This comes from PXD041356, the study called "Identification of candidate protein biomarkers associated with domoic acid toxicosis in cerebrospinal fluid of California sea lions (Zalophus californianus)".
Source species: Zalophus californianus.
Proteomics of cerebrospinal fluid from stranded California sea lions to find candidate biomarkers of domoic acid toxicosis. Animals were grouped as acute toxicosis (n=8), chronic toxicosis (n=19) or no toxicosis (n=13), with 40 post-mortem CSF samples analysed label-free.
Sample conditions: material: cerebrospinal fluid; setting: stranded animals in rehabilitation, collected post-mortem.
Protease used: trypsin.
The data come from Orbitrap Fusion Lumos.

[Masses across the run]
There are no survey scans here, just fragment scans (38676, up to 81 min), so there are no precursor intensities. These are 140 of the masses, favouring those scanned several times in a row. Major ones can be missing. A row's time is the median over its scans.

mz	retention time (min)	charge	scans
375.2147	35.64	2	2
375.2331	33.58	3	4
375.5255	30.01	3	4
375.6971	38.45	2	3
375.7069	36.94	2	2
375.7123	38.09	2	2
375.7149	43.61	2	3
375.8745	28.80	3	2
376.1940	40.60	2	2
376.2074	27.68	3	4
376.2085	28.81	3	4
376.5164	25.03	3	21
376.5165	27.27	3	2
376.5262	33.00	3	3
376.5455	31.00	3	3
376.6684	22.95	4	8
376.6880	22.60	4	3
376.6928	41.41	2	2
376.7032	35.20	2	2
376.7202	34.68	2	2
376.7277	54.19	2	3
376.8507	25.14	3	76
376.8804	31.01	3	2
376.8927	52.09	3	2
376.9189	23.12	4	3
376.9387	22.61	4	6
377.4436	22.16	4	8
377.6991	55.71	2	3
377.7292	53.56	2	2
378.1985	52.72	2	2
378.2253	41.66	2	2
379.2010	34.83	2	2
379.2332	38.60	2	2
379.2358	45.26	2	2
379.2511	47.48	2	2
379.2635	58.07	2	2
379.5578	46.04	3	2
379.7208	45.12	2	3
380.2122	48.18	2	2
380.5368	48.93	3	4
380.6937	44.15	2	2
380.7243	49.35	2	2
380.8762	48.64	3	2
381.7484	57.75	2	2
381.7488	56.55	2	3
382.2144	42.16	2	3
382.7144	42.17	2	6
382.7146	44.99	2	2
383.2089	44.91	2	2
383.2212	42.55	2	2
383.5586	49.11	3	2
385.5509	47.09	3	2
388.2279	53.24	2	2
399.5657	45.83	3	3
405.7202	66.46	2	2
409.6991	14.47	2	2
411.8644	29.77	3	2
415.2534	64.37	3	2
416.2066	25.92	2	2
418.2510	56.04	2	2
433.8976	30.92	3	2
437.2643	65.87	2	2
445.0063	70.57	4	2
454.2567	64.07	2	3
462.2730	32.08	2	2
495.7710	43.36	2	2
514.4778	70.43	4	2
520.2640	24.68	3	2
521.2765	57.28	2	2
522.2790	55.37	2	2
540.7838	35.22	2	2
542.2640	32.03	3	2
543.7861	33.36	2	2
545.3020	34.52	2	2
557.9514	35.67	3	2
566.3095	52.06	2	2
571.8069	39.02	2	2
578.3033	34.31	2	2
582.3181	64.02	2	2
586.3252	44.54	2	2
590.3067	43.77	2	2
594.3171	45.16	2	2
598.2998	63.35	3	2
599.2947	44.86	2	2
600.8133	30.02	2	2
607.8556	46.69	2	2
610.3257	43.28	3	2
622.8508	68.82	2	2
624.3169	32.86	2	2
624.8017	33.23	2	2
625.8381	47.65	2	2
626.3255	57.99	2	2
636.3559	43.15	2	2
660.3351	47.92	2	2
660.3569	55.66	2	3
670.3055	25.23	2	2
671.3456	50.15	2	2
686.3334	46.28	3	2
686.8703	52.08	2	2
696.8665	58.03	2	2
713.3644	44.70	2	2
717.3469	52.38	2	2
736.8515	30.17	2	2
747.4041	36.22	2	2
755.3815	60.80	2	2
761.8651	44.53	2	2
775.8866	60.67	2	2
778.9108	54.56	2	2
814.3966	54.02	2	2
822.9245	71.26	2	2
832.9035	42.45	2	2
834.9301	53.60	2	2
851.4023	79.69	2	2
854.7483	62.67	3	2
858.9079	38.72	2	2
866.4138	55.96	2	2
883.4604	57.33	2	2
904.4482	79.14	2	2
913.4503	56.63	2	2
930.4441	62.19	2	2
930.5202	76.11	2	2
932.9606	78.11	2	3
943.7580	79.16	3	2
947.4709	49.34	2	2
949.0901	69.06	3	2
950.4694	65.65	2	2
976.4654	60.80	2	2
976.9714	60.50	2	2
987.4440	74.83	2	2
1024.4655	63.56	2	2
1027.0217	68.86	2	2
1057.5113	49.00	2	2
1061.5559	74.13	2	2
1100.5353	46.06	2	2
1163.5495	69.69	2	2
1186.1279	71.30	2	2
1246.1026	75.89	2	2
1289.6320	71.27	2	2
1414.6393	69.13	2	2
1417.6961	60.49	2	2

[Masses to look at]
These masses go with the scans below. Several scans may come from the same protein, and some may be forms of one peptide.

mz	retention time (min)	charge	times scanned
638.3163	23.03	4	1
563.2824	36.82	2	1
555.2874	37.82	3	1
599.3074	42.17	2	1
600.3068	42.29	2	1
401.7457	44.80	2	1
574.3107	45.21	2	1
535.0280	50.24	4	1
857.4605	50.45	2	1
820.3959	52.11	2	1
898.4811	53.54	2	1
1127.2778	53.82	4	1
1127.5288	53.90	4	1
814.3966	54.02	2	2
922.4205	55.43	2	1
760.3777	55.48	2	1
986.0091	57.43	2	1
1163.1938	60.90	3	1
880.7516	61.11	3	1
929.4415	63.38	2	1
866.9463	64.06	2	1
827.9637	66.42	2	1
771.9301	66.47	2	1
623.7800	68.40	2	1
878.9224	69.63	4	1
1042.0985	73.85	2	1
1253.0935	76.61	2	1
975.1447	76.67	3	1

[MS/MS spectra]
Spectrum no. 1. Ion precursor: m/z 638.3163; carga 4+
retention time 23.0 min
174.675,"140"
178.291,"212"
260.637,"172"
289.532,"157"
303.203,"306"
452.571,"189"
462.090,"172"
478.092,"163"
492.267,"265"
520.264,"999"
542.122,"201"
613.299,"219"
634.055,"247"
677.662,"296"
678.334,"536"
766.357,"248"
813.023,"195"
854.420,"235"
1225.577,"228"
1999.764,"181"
Ion assignments: b4^2 at 260.637, y3 at 303.203, a4 at 492.267, b4 at 520.264, y12^2 at 613.299, precursor-NH3^4 at 634.055, y19^3 at 677.662, y8 at 766.357, y16^2 at 854.420, y12 at 1225.577
Proposed peptides:
#1 REPHPPEPEKQPPQHSSSSN[Deamidated]GVK [weak]
From: Myelin expression factor 2 (MYEF2, A0A6J2B153), if the peptide is right

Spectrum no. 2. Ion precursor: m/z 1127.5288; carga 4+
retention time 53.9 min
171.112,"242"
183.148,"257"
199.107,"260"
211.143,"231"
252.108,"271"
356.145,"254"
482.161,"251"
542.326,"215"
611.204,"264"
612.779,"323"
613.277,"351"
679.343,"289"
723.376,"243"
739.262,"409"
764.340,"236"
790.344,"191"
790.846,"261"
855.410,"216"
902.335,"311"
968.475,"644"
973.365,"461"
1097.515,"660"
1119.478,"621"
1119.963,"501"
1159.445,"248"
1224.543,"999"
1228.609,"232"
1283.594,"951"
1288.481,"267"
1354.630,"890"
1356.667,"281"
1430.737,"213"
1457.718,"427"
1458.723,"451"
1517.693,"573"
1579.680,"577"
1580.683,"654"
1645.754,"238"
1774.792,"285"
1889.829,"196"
Ion assignments: a2 at 171.112, b2 at 199.107, internal EPE at 356.145, y11^2 at 612.779, y11^2 isotope at 613.277, y7 at 764.340, y14^2 at 790.344, y14^2 isotope at 790.846, b7 at 855.410, b9-H2O at 1097.515, y11 at 1224.543, b10 at 1228.609, b11 at 1356.667, b12 at 1457.718, b12 isotope at 1458.723, y14 at 1579.680, y14 isotope at 1580.683
Proposed peptides:
#1 TPLEEERPYLQTPTSSEQGDSPIIQEPEEPPEHGEESSQK at M+2 [weak]
From: Ankyrin-2 isoform X1 (ANK2, A0A6P9FIP4), if the peptide is right

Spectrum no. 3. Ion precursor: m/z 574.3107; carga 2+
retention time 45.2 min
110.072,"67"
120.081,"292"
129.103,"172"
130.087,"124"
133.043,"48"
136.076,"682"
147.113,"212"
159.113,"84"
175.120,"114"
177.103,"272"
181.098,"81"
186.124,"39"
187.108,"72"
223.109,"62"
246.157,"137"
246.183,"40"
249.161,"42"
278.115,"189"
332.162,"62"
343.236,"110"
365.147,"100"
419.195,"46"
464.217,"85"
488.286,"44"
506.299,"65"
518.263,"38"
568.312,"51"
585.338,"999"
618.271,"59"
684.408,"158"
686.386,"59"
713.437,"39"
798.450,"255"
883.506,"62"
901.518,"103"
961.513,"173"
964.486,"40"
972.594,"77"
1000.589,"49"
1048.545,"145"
Ion assignments: imm Y at 136.076, a2 at 159.113, y1 at 175.120, b2 at 187.108, y2 at 246.157, internal YN at 278.115, b3-H2O at 332.162, internal SYN at 365.147, b4 at 464.217, y4 at 488.286, y5-NH3 at 568.312, y5 at 585.338, y6 at 684.408, y7 at 798.450, y8 at 961.513, y9 at 1048.545
Proposed peptides:
#1 VSYNVPLEAR [very strong]
From: Reelin (RELN, A0A6J2BIX4)

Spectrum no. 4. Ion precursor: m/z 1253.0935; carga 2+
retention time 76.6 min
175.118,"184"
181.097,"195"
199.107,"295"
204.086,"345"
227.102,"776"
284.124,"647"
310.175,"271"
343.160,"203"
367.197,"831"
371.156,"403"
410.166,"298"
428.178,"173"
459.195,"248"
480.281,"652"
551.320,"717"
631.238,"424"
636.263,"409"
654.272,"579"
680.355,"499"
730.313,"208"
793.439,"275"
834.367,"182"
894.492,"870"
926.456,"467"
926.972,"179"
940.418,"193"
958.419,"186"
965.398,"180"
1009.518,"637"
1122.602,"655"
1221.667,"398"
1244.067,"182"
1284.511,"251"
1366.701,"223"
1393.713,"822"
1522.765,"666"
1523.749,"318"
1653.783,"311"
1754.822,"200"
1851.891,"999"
Ion assignments: internal PT-H2O at 181.097, internal PT at 199.107, internal PE at 227.102, b3 at 284.124, y2 at 310.175, a4 at 343.160, y3 at 367.197, b4 at 371.156, b5-H2O at 410.166, b5 at 428.178, y4 at 480.281, y5 at 551.320, internal PTMEGD at 631.238, b7-H2O at 636.263, b7 at 654.272, y6 at 680.355, y7 at 793.439, b9-H2O at 834.367, y8 at 894.492, y17^2 at 926.456, b10-H2O at 965.398, y9 at 1009.518, y10 at 1122.602, y11 at 1221.667, precursor-H2O^2 at 1244.067, b13 at 1284.511, y13 at 1393.713, y14 at 1522.765, y15 at 1653.783, y17 at 1851.891
Proposed peptides:
#1 GPESGPEPTMEGDVLDTLEALGYK [very strong]
From: Protein FAM98B (FAM98B, A0A6J2BAP4)

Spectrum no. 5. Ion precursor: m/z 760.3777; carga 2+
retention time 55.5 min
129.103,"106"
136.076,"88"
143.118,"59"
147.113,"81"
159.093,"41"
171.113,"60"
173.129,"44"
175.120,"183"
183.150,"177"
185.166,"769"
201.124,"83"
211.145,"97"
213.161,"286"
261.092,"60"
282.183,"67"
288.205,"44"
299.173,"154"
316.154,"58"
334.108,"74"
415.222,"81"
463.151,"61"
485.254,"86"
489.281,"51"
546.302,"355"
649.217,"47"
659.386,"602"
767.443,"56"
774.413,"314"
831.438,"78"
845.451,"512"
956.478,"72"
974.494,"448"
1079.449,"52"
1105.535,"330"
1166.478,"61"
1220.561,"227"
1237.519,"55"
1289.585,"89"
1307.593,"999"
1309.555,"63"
Ion assignments: internal IG-CO at 143.118, internal IG at 171.113, internal IS-CO at 173.129, y1 at 175.120, a2 at 185.166, internal IS at 201.124, b2 at 213.161, internal ME at 261.092, b3-H2O at 282.183, y2 at 288.205, internal ISD at 316.154, internal SDM at 334.108, b4 at 415.222, internal SDME at 463.151, y4 at 489.281, y5 at 546.302, y6 at 659.386, y7 at 774.413, y8 at 845.451, y9-H2O at 956.478, y9 at 974.494, y10 at 1105.535, y11 at 1220.561, y12-H2O at 1289.585, y12 at 1307.593
Proposed peptides:
#1 VISDMEADIGSNLR [very strong]
From: Contactin-2 (CNTN2, A0A6J2EL89)

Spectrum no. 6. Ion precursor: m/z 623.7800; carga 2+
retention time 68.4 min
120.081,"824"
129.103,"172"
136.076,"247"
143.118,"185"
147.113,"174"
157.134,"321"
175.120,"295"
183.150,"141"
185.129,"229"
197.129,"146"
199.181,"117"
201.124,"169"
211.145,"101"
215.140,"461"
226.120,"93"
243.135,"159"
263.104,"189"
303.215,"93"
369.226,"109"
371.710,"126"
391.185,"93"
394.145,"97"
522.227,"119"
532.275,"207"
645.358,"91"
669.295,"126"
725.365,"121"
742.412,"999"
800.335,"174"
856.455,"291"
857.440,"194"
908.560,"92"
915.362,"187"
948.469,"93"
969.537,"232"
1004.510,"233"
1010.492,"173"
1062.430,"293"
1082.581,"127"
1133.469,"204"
Ion assignments: imm F at 120.081, y1-H2O at 129.103, y1 at 147.113, a2 at 157.134, b2 at 185.129, y3 at 391.185, internal FDM at 394.145, y4 at 522.227, y5 at 669.295, y6 at 800.335, y7 at 915.362, y8 at 1062.430, y9 at 1133.469
Proposed peptides:
#1 IAFDMFMEDK [very strong]
From: Reelin (RELN, A0A6J2BIX4)
Further peaks fit a co-eluting peptide: ELFDPIIEDR (2+, m/z 623.82): y1 at 175.120, b2 at 243.135, y4 at 532.275, y5 at 645.358, y6 at 742.412, y7 at 857.440, y8 at 1004.510

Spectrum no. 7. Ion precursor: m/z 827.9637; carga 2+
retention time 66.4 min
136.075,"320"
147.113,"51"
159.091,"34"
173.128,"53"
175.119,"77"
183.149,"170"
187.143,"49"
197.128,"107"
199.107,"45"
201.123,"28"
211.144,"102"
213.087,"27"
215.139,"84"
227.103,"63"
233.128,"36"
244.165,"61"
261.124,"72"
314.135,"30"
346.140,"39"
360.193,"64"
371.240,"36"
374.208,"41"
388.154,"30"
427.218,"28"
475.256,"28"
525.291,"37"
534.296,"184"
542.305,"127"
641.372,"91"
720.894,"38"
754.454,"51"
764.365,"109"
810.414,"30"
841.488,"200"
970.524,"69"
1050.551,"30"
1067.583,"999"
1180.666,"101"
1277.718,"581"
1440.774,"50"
Ion assignments: imm Y at 136.075, internal SL-CO at 173.128, y1 at 175.119, internal PL-CO at 183.149, a2 at 187.143, b2-H2O at 197.128, internal PE-CO at 199.107, internal SL at 201.123, internal PL at 211.144, b2 at 215.139, internal PE at 227.103, internal YP-CO at 233.128, internal YP at 261.124, internal PES at 314.135, b3-H2O at 360.193, y3 at 371.240, internal YPL at 374.208, internal LPES at 427.218, b4 at 475.256, y10-H2O^2 at 525.291, y10^2 at 534.296, y5 at 542.305, y6 at 641.372, y13^2 at 720.894, y7 at 754.454, y8 at 841.488, y9 at 970.524, y10-NH3 at 1050.551, y10 at 1067.583, y11 at 1180.666, y12 at 1277.718, y13 at 1440.774
Proposed peptides:
#1 ITYPLPESLVGNPVR [very strong]
From: Reelin (RELN, A0A6J2BIX4)

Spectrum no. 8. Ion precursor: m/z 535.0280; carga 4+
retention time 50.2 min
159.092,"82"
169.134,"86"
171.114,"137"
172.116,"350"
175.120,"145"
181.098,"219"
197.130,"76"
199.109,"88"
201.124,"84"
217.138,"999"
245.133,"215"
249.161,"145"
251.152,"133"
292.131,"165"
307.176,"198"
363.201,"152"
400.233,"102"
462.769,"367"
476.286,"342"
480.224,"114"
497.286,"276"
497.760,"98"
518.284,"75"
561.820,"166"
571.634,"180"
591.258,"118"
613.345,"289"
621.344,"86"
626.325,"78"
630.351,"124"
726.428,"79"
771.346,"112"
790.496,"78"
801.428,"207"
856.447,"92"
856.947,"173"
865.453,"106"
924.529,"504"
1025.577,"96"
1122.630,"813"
Ion assignments: internal PT-CO at 171.114, y1 at 175.120, internal PT-H2O at 181.098, internal PT at 199.109, a2 at 217.138, b2 at 245.133, internal LH at 251.152, internal YQ at 292.131, y5^2 at 307.176, y3 at 363.201, y8^2 at 462.769, y4 at 476.286, internal NDLH at 480.224, y10^2 at 561.820, y5 at 613.345, y11-H2O^2 at 621.344, y11^2 at 630.351, y6 at 726.428, y14^2 at 801.428, y15-H2O^2 at 856.447, y15-NH3^2 at 856.947, y15^2 at 865.453, y8 at 924.529, y9 at 1025.577, y10 at 1122.630
Proposed peptides:
#1 MLYQNDLHPTPTLHLTSR [very strong]
From: Contactin-2 (CNTN2, A0A6J2EL89)

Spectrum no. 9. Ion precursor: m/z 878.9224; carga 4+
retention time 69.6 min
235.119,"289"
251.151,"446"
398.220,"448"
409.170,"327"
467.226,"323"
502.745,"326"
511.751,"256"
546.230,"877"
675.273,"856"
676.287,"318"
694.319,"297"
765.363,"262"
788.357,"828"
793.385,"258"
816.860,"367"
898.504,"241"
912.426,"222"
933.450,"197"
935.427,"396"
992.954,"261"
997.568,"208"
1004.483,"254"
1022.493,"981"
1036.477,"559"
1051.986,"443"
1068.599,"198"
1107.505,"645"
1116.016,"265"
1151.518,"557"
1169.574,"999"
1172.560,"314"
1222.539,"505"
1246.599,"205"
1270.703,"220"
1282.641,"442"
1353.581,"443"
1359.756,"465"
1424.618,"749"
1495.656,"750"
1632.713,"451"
Ion assignments: none
Proposed peptides: unidentified

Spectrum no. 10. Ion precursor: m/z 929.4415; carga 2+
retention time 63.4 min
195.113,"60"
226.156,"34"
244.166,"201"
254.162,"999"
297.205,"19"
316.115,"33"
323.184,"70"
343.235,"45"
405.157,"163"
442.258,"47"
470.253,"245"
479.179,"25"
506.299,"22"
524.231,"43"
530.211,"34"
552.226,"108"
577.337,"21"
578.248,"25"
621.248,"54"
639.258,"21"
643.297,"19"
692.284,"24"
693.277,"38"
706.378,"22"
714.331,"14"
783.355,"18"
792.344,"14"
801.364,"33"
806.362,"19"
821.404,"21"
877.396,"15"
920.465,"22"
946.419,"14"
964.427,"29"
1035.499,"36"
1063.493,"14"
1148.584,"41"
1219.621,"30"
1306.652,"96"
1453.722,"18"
Ion assignments: none
Proposed peptides: unassigned

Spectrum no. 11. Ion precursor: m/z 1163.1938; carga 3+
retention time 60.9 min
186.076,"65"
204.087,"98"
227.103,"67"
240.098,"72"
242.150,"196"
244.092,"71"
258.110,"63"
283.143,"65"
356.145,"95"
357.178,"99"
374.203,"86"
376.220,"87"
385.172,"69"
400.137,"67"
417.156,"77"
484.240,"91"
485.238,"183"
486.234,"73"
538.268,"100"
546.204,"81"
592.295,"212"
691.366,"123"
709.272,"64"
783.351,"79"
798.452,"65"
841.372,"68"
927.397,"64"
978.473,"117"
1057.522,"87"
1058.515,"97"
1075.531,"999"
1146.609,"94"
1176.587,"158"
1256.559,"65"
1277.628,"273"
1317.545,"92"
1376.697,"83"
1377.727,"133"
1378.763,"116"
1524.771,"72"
Ion assignments: internal PE at 227.103, internal QE-H2O at 240.098, b2 at 242.150, internal QD at 244.092, internal QE at 258.110, internal PEE at 356.145, b3 at 357.178, y3 at 376.220, internal PGTE at 385.172, internal C[Carbamidomethyl]QQ at 417.156, internal PGTEV at 484.240, b4 at 485.238, y10^2 at 538.268, y5 at 592.295, y6 at 691.366, y9 at 978.473, y10-H2O at 1057.522, y10-NH3 at 1058.515, y10 at 1075.531, y11 at 1176.587, b11 at 1256.559, y12 at 1277.628, y13 at 1376.697
Proposed peptides:
#1 IQDQPEESSLEC[Carbamidomethyl]QQEYFVTTPGTEVSETQK [strong]
From: Ankyrin-2 isoform X1 (ANK2, A0A6P9FIP4)

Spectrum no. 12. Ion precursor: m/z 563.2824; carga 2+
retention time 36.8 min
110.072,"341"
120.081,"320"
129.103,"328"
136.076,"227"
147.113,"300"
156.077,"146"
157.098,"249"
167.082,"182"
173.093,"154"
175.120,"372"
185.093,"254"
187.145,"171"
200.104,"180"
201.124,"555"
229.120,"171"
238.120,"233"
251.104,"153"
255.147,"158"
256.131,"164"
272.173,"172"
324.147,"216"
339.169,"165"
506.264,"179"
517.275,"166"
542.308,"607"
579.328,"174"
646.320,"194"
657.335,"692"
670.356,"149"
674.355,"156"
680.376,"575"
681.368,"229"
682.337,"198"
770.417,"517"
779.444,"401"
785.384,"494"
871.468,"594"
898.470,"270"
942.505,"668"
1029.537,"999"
Ion assignments: imm H at 110.072, imm F at 120.081, y1-H2O at 129.103, y1 at 147.113, b2 at 324.147, y4 at 506.264, y6-NH3 at 657.335, y6 at 674.355, y7-NH3 at 785.384
Proposed peptides:
#1 WHQPAPFDK [strong]
From: Reelin (RELN, A0A6J2BIX4)
Further peaks fit a co-eluting peptide: GAAM[Oxidation]VTAVAYR (2+, m/z 563.29): y1 at 175.120, b3 at 200.104, y5 at 579.328, y6 at 680.376, y7 at 779.444

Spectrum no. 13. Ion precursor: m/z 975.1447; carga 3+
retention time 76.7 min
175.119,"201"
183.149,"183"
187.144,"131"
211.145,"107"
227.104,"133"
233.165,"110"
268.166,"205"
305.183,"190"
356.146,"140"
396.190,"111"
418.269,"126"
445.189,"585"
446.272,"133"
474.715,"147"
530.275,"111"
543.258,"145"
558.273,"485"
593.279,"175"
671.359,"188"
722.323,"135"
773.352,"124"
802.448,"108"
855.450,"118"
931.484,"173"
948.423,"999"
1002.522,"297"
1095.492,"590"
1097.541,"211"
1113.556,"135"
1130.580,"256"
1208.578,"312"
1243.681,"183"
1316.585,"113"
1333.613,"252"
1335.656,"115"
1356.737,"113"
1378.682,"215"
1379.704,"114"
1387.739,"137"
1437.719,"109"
Ion assignments: internal PLG at 268.166, internal PEE at 356.146, b5-H2O at 396.190, y8^2 at 474.715, b6-H2O at 543.258, y5 at 593.279, y6 at 722.323, y8 at 948.423, y9 at 1095.492, y10 at 1208.578, b13-NH3 at 1316.585, b13 at 1333.613, y12 at 1378.682
Proposed peptides:
#1 GSPATFGPVFEDQPLGLLFPEESTEEK at M+2 [strong]
From: Contactin-2 (CNTN2, A0A6J2EL89)

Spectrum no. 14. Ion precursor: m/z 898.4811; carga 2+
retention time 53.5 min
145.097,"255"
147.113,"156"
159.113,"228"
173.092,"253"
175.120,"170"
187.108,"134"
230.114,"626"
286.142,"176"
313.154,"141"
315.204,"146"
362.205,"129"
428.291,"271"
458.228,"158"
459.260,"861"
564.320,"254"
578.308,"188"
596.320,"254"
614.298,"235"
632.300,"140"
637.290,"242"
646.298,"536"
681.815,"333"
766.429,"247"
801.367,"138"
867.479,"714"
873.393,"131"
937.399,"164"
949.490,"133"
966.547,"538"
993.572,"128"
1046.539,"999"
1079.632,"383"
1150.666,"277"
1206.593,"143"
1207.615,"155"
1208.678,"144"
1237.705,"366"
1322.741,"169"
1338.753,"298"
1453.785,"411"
Ion assignments: a2 at 145.097, y1 at 147.113, b2 at 173.092, b3 at 230.114, internal GLD at 286.142, internal PNT at 313.154, y3 at 362.205, b5 at 458.228, y4 at 459.260, y5-H2O at 578.308, y5 at 596.320, b7 at 646.298, y7 at 766.429, y8 at 867.479, y9 at 966.547, y10 at 1079.632, y11 at 1150.666, y12 at 1237.705, y13 at 1338.753, y14 at 1453.785
Proposed peptides:
#1 TAGLDTSALVTGLHPNTK [very strong]
From: Contactin-2 (CNTN2, A0A6J2EL89)

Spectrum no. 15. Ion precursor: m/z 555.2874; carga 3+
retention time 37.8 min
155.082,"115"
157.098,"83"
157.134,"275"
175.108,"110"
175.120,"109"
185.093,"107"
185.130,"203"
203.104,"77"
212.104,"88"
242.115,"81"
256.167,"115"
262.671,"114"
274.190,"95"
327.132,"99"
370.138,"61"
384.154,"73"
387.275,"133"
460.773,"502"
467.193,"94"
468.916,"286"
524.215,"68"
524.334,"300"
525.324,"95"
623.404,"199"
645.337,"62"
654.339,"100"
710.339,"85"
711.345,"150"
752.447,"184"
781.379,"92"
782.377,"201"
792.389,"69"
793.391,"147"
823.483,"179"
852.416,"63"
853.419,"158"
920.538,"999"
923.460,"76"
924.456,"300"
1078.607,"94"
Ion assignments: internal GP at 155.082, a2 at 175.108, y1 at 175.120, b2-H2O at 185.093, b2 at 203.104, internal GPG at 212.104, b3-H2O at 242.115, y4^2 at 262.671, y2 at 274.190, internal PGGD at 327.132, internal PGGDG at 384.154, y3 at 387.275, y8^2 at 460.773, y14^3 at 468.916, y4 at 524.334, y5 at 623.404, y13-H2O^2 at 645.337, y13^2 at 654.339, y6 at 752.447, y7 at 823.483, y8 at 920.538, y10 at 1078.607
Proposed peptides:
#1 TTGPGGDGTPAEVHIVR [very strong]
From: Contactin-2 (CNTN2, A0A6J2EL89)
Further peaks fit a co-eluting peptide: ALAAAGYDVEK (2+, m/z 554.29): b2 at 185.130, b3 at 256.167, y6 at 710.339, y7 at 781.379, y8 at 852.416

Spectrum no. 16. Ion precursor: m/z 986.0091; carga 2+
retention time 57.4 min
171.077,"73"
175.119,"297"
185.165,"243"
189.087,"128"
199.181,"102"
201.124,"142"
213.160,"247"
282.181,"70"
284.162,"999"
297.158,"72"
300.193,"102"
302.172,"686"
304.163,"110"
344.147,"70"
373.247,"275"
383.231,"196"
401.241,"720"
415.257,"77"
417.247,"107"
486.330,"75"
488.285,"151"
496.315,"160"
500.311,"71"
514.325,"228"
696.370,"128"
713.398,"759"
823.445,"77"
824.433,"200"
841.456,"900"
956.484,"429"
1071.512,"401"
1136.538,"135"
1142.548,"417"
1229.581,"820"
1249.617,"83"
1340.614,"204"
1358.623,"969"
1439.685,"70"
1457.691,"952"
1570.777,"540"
Ion assignments: b2-H2O at 171.077, y1 at 175.119, internal LV-CO at 185.165, b2 at 189.087, internal SL at 201.124, internal LV at 213.160, internal SLV-H2O at 282.181, b3-H2O at 284.162, internal PQA at 297.158, internal SLV at 300.193, b3 at 302.172, y2 at 304.163, a4 at 373.247, b4-H2O at 383.231, b4 at 401.241, y3 at 417.247, a5 at 486.330, y4 at 488.285, b5-H2O at 496.315, b5 at 514.325, y6-NH3 at 696.370, y6 at 713.398, y7-H2O at 823.445, y7-NH3 at 824.433, y7 at 841.456, y8 at 956.484, y9 at 1071.512, y10 at 1142.548, y11 at 1229.581, y12-H2O at 1340.614, y12 at 1358.623, y13-H2O at 1439.685, y13 at 1457.691, y14 at 1570.777
Proposed peptides:
#1 TSLVIVESADDQPQALER [very strong]
From: Ankyrin-2 isoform X1 (ANK2, A0A6P9FIP4)

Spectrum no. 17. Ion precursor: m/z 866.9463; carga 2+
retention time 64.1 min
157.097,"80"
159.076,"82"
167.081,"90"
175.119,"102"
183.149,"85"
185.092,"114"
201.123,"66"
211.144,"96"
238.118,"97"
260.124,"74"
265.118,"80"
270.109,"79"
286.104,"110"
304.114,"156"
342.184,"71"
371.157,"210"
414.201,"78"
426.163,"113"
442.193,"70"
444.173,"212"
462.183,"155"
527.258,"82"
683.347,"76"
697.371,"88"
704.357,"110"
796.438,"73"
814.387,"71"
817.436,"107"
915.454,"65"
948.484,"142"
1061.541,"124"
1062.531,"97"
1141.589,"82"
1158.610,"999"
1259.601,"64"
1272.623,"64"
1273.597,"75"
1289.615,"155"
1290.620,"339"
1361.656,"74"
Ion assignments: b2 at 159.076, b3 at 260.124, internal TSD-H2O at 286.104, internal TSD at 304.114, internal PLM at 342.184, b5-H2O at 444.173, b5 at 462.183, internal PLMLNQ at 697.371, y6 at 704.357, y7 at 817.436, y8 at 948.484, y10-NH3 at 1141.589, y10 at 1158.610
Proposed peptides:
#1 SATSDIPLMLNQVESK [strong]
From: Protein FAM98B (FAM98B, A0A6J2BAP4)

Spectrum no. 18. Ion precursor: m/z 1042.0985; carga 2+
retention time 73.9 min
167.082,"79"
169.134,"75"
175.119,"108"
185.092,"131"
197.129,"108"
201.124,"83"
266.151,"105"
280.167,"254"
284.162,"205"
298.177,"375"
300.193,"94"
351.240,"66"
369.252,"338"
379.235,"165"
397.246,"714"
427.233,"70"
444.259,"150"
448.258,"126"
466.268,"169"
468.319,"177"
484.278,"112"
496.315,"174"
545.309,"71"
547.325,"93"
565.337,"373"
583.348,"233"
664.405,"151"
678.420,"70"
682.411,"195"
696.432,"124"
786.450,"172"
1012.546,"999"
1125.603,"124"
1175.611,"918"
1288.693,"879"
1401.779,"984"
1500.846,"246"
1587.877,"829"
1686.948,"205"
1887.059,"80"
Ion assignments: internal PS-H2O at 167.082, a2 at 169.134, y1 at 175.119, internal PS at 185.092, b2 at 197.129, internal SL at 201.124, b3-H2O at 266.151, internal PSL-H2O at 280.167, b3 at 284.162, internal PSL at 298.177, internal SLV at 300.193, a4 at 369.252, b4-H2O at 379.235, b4 at 397.246, y4-NH3 at 427.233, y4 at 444.259, a5 at 468.319, internal PSLVS at 484.278, b5 at 496.315, y5 at 545.309, b6-H2O at 565.337, b6 at 583.348, b7-H2O at 664.405, b7 at 682.411, y7 at 786.450, y9 at 1012.546, y10 at 1175.611, y11 at 1288.693, y12 at 1401.779, y13 at 1500.846, y14 at 1587.877, y15 at 1686.948, y17 at 1887.059
Proposed peptides:
#1 VPSLVSVIIYPELQTPATR [very strong]
From: Reelin (RELN, A0A6J2BIX4)

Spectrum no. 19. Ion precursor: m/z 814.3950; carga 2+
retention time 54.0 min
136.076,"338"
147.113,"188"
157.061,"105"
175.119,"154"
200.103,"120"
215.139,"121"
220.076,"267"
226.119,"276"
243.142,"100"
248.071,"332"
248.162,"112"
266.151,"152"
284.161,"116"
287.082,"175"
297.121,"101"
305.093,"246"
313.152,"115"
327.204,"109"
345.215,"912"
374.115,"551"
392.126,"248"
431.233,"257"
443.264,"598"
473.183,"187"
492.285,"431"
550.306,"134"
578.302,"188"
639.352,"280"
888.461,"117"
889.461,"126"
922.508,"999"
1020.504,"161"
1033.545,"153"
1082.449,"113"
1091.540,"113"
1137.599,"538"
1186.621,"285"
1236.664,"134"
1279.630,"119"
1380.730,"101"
Ion assignments: y1 at 147.113, a2 at 220.076, internal QP at 226.119, b2 at 248.071, y2 at 248.162, internal PSV-H2O at 266.151, internal PSV at 284.161, b3-H2O at 287.082, b3 at 305.093, internal SQP at 313.152, y3-H2O at 327.204, y3 at 345.215, b4-H2O at 374.115, b4 at 392.126, internal PSVF at 431.233, b5-H2O at 473.183, y4 at 492.285, internal PSVFF at 578.302, y5 at 639.352, y8 at 922.508, y9-NH3 at 1033.545, y10 at 1137.599, y11 at 1236.664, y13 at 1380.730
Proposed peptides:
#1 C[Carbamidomethyl]SGSVSQPSVFFPTK [very strong]
From: Reelin (RELN, A0A6J2BIX4)

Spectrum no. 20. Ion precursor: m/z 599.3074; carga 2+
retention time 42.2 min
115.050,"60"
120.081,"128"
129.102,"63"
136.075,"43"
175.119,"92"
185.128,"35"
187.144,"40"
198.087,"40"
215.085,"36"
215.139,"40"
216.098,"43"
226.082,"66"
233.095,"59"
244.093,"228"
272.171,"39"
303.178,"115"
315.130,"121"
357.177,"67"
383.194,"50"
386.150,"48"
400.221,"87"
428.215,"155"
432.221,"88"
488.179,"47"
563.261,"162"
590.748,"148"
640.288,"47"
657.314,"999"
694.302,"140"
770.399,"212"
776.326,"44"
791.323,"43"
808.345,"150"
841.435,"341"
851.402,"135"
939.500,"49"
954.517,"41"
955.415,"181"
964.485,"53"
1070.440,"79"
Ion assignments: b2 at 115.050, y1 at 175.119, internal IA at 185.128, a3 at 216.098, b3-H2O at 226.082, b3 at 244.093, y2 at 272.171, b4 at 357.177, internal PC[Carbamidomethyl]Q at 386.150, a5 at 400.221, b5 at 428.215, y5-NH3 at 640.288, y5 at 657.314, y6 at 770.399, y7 at 841.435, y8 at 954.517
Proposed peptides:
#1 GGEIAIPC[Carbamidomethyl]QPR [very strong]
From: Contactin-2 (CNTN2, A0A6J2EL89)
Further peaks fit a co-eluting peptide: QDFNMMEQR (2+, m/z 599.75): y2 at 303.178, y3 at 432.221, y4 at 563.261, y5 at 694.302, y6 at 808.345, y7 at 955.415, y8 at 1070.440

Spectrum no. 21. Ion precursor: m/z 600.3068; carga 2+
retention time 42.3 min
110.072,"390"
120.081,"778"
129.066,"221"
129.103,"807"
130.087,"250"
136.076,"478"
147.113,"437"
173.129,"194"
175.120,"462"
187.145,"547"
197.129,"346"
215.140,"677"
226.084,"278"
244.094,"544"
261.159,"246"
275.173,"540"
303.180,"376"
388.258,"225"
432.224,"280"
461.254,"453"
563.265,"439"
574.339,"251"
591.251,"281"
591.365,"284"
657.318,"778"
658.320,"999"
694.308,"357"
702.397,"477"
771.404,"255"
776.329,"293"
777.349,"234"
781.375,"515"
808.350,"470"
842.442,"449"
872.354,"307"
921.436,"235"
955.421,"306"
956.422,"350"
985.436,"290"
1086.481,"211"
Ion assignments: y1 at 175.120, b3-H2O at 226.084, b3 at 244.094, y5 at 657.318, y5 isotope at 658.320
Proposed peptides:
#1 GGEIAIPC[Carbamidomethyl]QPR at M+2 [weak]
From: Contactin-2 (CNTN2, A0A6J2EL89), if the peptide is right

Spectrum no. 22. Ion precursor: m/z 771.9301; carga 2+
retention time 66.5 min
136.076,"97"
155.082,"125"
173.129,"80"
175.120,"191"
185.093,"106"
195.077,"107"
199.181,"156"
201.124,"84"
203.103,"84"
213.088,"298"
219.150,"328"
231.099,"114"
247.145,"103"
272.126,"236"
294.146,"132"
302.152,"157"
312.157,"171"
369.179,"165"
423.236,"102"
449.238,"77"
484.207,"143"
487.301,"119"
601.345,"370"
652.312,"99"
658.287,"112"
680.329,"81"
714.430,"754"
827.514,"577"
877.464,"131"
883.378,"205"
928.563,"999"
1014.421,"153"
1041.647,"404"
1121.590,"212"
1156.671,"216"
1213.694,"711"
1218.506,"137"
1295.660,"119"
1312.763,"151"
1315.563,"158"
Ion assignments: internal TV-CO at 173.129, y1 at 175.120, internal TV at 201.124, a2 at 203.103, b2-H2O at 213.088, b2 at 231.099, internal VGD at 272.126, b3-H2O at 312.157, b4-H2O at 369.179, b5-H2O at 484.207, y4 at 487.301, y5 at 601.345, y6 at 714.430, y7 at 827.514, y8 at 928.563, y9 at 1041.647, y10 at 1156.671, y11 at 1213.694, y12 at 1312.763
Proposed peptides:
#1 ETVGDLTILNAQLR [very strong]
From: Contactin-2 (CNTN2, A0A6J2EL89)
Further peaks fit a co-eluting peptide: FVSSPFSLDLSNTK (2+, m/z 771.40): b2 at 247.145, y4 at 449.238, y8 at 877.464, y10 at 1121.590, y12 at 1295.660

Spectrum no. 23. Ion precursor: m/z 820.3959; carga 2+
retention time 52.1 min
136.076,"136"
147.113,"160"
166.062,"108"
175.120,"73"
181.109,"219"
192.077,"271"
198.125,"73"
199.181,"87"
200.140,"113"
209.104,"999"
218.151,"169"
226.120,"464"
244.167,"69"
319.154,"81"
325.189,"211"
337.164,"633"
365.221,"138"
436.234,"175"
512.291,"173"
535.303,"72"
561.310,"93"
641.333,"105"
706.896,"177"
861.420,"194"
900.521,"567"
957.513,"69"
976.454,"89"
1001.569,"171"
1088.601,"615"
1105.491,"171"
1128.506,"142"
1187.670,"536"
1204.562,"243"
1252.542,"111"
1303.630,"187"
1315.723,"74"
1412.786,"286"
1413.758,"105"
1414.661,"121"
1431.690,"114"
Ion assignments: imm Y at 136.076, y1 at 147.113, a2 at 181.109, y2-H2O at 200.140, b2 at 209.104, y2 at 218.151, b3-H2O at 319.154, b3 at 337.164, y3 at 365.221, b4 at 436.234, y4 at 512.291, b5 at 535.303, y5 at 641.333, y7 at 861.420, y8 at 976.454, y9 at 1105.491, b10 at 1128.506, y10 at 1204.562, y11 at 1303.630, y12-NH3 at 1414.661, y12 at 1431.690
Proposed peptides:
#1 AHQVVEDGYEFFAK [very strong]
From: Serine/threonine-protein phosphatase (PPP1CC, A0A6J2BKC4)
Further peaks fit a co-eluting peptide: KVPQVSTPTLVEVSR (2+, m/z 820.48): y1 at 175.120, y8 at 900.521, y9 at 1001.569, y10 at 1088.601, y11 at 1187.670, y12 at 1315.723, y13 at 1412.786

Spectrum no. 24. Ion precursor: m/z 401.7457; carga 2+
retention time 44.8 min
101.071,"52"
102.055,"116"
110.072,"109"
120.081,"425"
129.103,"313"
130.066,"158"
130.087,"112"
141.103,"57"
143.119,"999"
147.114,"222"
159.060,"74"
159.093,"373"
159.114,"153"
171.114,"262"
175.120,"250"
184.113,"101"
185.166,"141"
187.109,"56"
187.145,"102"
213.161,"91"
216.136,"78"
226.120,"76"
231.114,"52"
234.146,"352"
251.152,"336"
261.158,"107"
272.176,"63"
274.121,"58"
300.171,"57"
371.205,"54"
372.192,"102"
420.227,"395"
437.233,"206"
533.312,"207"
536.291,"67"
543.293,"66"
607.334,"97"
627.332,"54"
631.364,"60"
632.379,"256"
Ion assignments: y1-H2O at 129.103, y1-NH3 at 130.087, a2 at 143.119, y1 at 147.114, imm W at 159.093, b2 at 171.114, internal VL-CO at 185.166, internal VL at 213.161, y2-H2O at 216.136, y2 at 234.146, internal LW-CO at 272.176, internal WS at 274.121, internal LW at 300.171, y3 at 420.227, y4 at 533.312, y5 at 632.379
Proposed peptides:
#1 AVVLWSK [very strong]
From: Contactin-2 (CNTN2, A0A6J2EL89)

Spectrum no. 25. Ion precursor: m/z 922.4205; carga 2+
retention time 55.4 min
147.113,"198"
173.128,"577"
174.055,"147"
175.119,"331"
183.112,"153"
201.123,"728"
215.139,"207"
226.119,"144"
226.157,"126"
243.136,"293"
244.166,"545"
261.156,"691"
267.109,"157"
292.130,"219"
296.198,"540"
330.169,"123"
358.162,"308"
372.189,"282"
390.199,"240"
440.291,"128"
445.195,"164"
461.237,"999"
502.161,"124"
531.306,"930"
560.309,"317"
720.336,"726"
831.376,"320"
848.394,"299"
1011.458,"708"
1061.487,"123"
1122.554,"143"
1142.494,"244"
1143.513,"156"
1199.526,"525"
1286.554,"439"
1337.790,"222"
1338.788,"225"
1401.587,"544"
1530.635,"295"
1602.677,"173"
Ion assignments: y1 at 147.113, a2 at 173.128, b2-H2O at 183.112, b2 at 201.123, internal LE-CO at 215.139, internal LE at 243.136, y2 at 261.156, internal YQ at 292.130, b3-H2O at 296.198, internal SLE at 330.169, internal LED at 358.162, y3-H2O at 372.189, y3 at 390.199, internal SLED at 445.195, y4 at 461.237, y5 at 560.309, y6 at 720.336, y7-NH3 at 831.376, y7 at 848.394, y8 at 1011.458, y9 at 1142.494, y10 at 1199.526, y11 at 1286.554, y12 at 1401.587, y13 at 1530.635
Proposed peptides:
#1 LSLEDSGMYQC[Carbamidomethyl]VAENK [very strong]
From: Contactin-2 (CNTN2, A0A6J2EL89)

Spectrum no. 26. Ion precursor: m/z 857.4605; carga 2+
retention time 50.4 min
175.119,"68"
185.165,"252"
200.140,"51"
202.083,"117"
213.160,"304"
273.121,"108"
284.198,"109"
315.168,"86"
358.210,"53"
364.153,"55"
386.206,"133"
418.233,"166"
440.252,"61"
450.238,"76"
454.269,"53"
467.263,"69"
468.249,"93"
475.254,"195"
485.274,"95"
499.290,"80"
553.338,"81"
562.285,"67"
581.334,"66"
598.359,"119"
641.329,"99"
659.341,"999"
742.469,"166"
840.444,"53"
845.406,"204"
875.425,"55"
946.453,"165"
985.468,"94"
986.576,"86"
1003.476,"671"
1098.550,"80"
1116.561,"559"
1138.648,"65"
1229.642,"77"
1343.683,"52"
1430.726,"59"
Ion assignments: a2 at 185.165, internal SN at 202.083, b2 at 213.160, internal ASN at 273.121, b3 at 284.198, internal SNI at 315.168, internal LASN at 386.206, y4 at 418.233, b5-H2O at 467.263, b5-NH3 at 468.249, y5 at 475.254, b5 at 485.274, y6 at 562.285, b6-NH3 at 581.334, b6 at 598.359, y7-H2O at 641.329, y7 at 659.341, y9 at 845.406, y10 at 946.453, y11-H2O at 985.468, y11 at 1003.476, y12-H2O at 1098.550, y12 at 1116.561, y13 at 1229.642, y14 at 1343.683, y15 at 1430.726
Proposed peptides:
#1 VLASNILGTGEPSGPSSK [very strong]
From: Contactin-2 (CNTN2, A0A6J2EL89)

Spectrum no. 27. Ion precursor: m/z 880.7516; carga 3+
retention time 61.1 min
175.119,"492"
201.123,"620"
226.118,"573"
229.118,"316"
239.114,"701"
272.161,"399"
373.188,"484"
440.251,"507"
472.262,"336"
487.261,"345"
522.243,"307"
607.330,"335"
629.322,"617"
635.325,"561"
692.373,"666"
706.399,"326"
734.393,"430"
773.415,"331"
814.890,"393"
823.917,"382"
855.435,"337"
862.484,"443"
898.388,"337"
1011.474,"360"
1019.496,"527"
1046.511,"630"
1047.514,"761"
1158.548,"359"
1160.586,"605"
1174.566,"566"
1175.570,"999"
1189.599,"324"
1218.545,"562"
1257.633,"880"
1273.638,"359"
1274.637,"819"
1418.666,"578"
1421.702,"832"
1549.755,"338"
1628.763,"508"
Ion assignments: y1 at 175.119, b2 at 239.114, y11^2 at 629.322, y6 at 692.373, y14^2 at 814.890, y7 at 855.435, b8 at 898.388, b9 at 1011.474, y9-NH3 at 1046.511, y9-NH3 isotope at 1047.514, y10 at 1160.586, y11 at 1257.633, y14 at 1628.763
Proposed peptides:
#1 THEGWGVMLPC[Carbamidomethyl]NPPAHYPGLSYR at M+1 [strong]
From: Contactin-2 (CNTN2, A0A6J2EL89)

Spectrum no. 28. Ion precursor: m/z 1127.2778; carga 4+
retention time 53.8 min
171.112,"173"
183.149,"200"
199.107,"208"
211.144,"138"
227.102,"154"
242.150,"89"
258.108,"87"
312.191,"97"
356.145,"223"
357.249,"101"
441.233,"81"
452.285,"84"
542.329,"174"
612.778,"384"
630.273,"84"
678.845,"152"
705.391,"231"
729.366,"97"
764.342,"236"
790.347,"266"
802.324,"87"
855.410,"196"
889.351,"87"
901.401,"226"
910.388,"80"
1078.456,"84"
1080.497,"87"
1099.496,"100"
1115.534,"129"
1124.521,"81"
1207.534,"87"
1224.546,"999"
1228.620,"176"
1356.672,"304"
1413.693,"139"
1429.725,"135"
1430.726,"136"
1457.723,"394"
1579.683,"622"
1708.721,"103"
Ion assignments: a2 at 171.112, internal PL-CO at 183.149, b2 at 199.107, internal PL at 211.144, internal EP at 227.102, internal LQ at 242.150, internal EQ at 258.108, b3 at 312.191, internal EPE at 356.145, b4 at 441.233, internal PIIQ at 452.285, y11^2 at 612.778, internal PTSSEQ at 630.273, b11^2 at 678.845, b12^2 at 729.366, y7 at 764.342, y14^2 at 790.347, b7 at 855.410, y8 at 901.401, y16-NH3^2 at 910.388, y19^2 at 1080.497, b9 at 1115.534, y11 at 1224.546, b10 at 1228.620, b11 at 1356.672, a12 at 1429.725, a12 isotope at 1430.726, b12 at 1457.723, y14 at 1579.683, y15 at 1708.721
Proposed peptides:
#1 TPLEEERPYLQTPTSSEQGDSPIIQEPEEPPEHGEESSQK at M+1 [strong]
From: Ankyrin-2 isoform X1 (ANK2, A0A6P9FIP4)

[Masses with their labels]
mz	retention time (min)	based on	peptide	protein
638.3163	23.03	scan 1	REPHPPEPEKQPPQHSSSSN[Deamidated]GVK (uncertain)	MYEF2, if the peptide is right
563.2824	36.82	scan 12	WHQPAPFDK	RELN
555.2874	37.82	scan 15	TTGPGGDGTPAEVHIVR	CNTN2
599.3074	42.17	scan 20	GGEIAIPC[Carbamidomethyl]QPR	CNTN2
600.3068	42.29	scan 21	GGEIAIPC[Carbamidomethyl]QPR at M+2 (only a guess)	CNTN2, if the peptide is right
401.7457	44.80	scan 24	AVVLWSK	CNTN2
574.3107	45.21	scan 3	VSYNVPLEAR	RELN
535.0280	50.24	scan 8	MLYQNDLHPTPTLHLTSR	CNTN2
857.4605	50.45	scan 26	VLASNILGTGEPSGPSSK	CNTN2
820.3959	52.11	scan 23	AHQVVEDGYEFFAK	PPP1CC
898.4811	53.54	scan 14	TAGLDTSALVTGLHPNTK	CNTN2
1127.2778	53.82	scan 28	TPLEEERPYLQTPTSSEQGDSPIIQEPEEPPEHGEESSQK at M+1	ANK2
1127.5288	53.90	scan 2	TPLEEERPYLQTPTSSEQGDSPIIQEPEEPPEHGEESSQK at M+2 (uncertain)	ANK2, if the peptide is right
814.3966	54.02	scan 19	C[Carbamidomethyl]SGSVSQPSVFFPTK	RELN
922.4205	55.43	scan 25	LSLEDSGMYQC[Carbamidomethyl]VAENK	CNTN2
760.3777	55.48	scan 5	VISDMEADIGSNLR	CNTN2
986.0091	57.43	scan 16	TSLVIVESADDQPQALER	ANK2
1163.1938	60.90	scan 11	IQDQPEESSLEC[Carbamidomethyl]QQEYFVTTPGTEVSETQK	ANK2
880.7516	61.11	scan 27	THEGWGVMLPC[Carbamidomethyl]NPPAHYPGLSYR at M+1	CNTN2
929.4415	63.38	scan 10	unassigned	-
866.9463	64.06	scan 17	SATSDIPLMLNQVESK	FAM98B
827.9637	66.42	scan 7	ITYPLPESLVGNPVR	RELN
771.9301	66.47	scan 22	ETVGDLTILNAQLR	CNTN2
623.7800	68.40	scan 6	IAFDMFMEDK	RELN
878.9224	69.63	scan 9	unassigned	-
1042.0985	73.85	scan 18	VPSLVSVIIYPELQTPATR	RELN
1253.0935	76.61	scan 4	GPESGPEPTMEGDVLDTLEALGYK	FAM98B
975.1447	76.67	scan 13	GSPATFGPVFEDQPLGLLFPEESTEEK at M+2	CNTN2

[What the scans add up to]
- Scans 3, 6, 7, 12, 18 and 19: 6 peptides of Reelin (RELN, A0A6J2BIX4). These scans cover residues 519-537, 2458-2466, 2695-2704, 2800-2814, 2819-2833 and 3388-3397 of its 3460 residues.
- Scans 4 and 17: 2 peptides of Protein FAM98B (FAM98B, A0A6J2BAP4). These scans cover residues 3-26 and 162-177 of its 430 residues.
- Scans 5, 8, 13, 14, 15, 20, 22, 24, 25, 26 and 27: 11 peptides of Contactin-2 (CNTN2, A0A6J2EL89). These scans cover residues 30-56, 145-167, 332-345, 385-400, 433-443, 448-454, 567-580, 685-702, 866-883, 949-966 and 986-1002 of its 1040 residues. Scan 21 may belong here too.
- Scans 11, 16 and 28: 3 peptides of Ankyrin-2 isoform X1 (ANK2, A0A6P9FIP4). These scans cover residues 3806-3835 and 3852-3909 of its 4096 residues. Scan 2 may belong here too.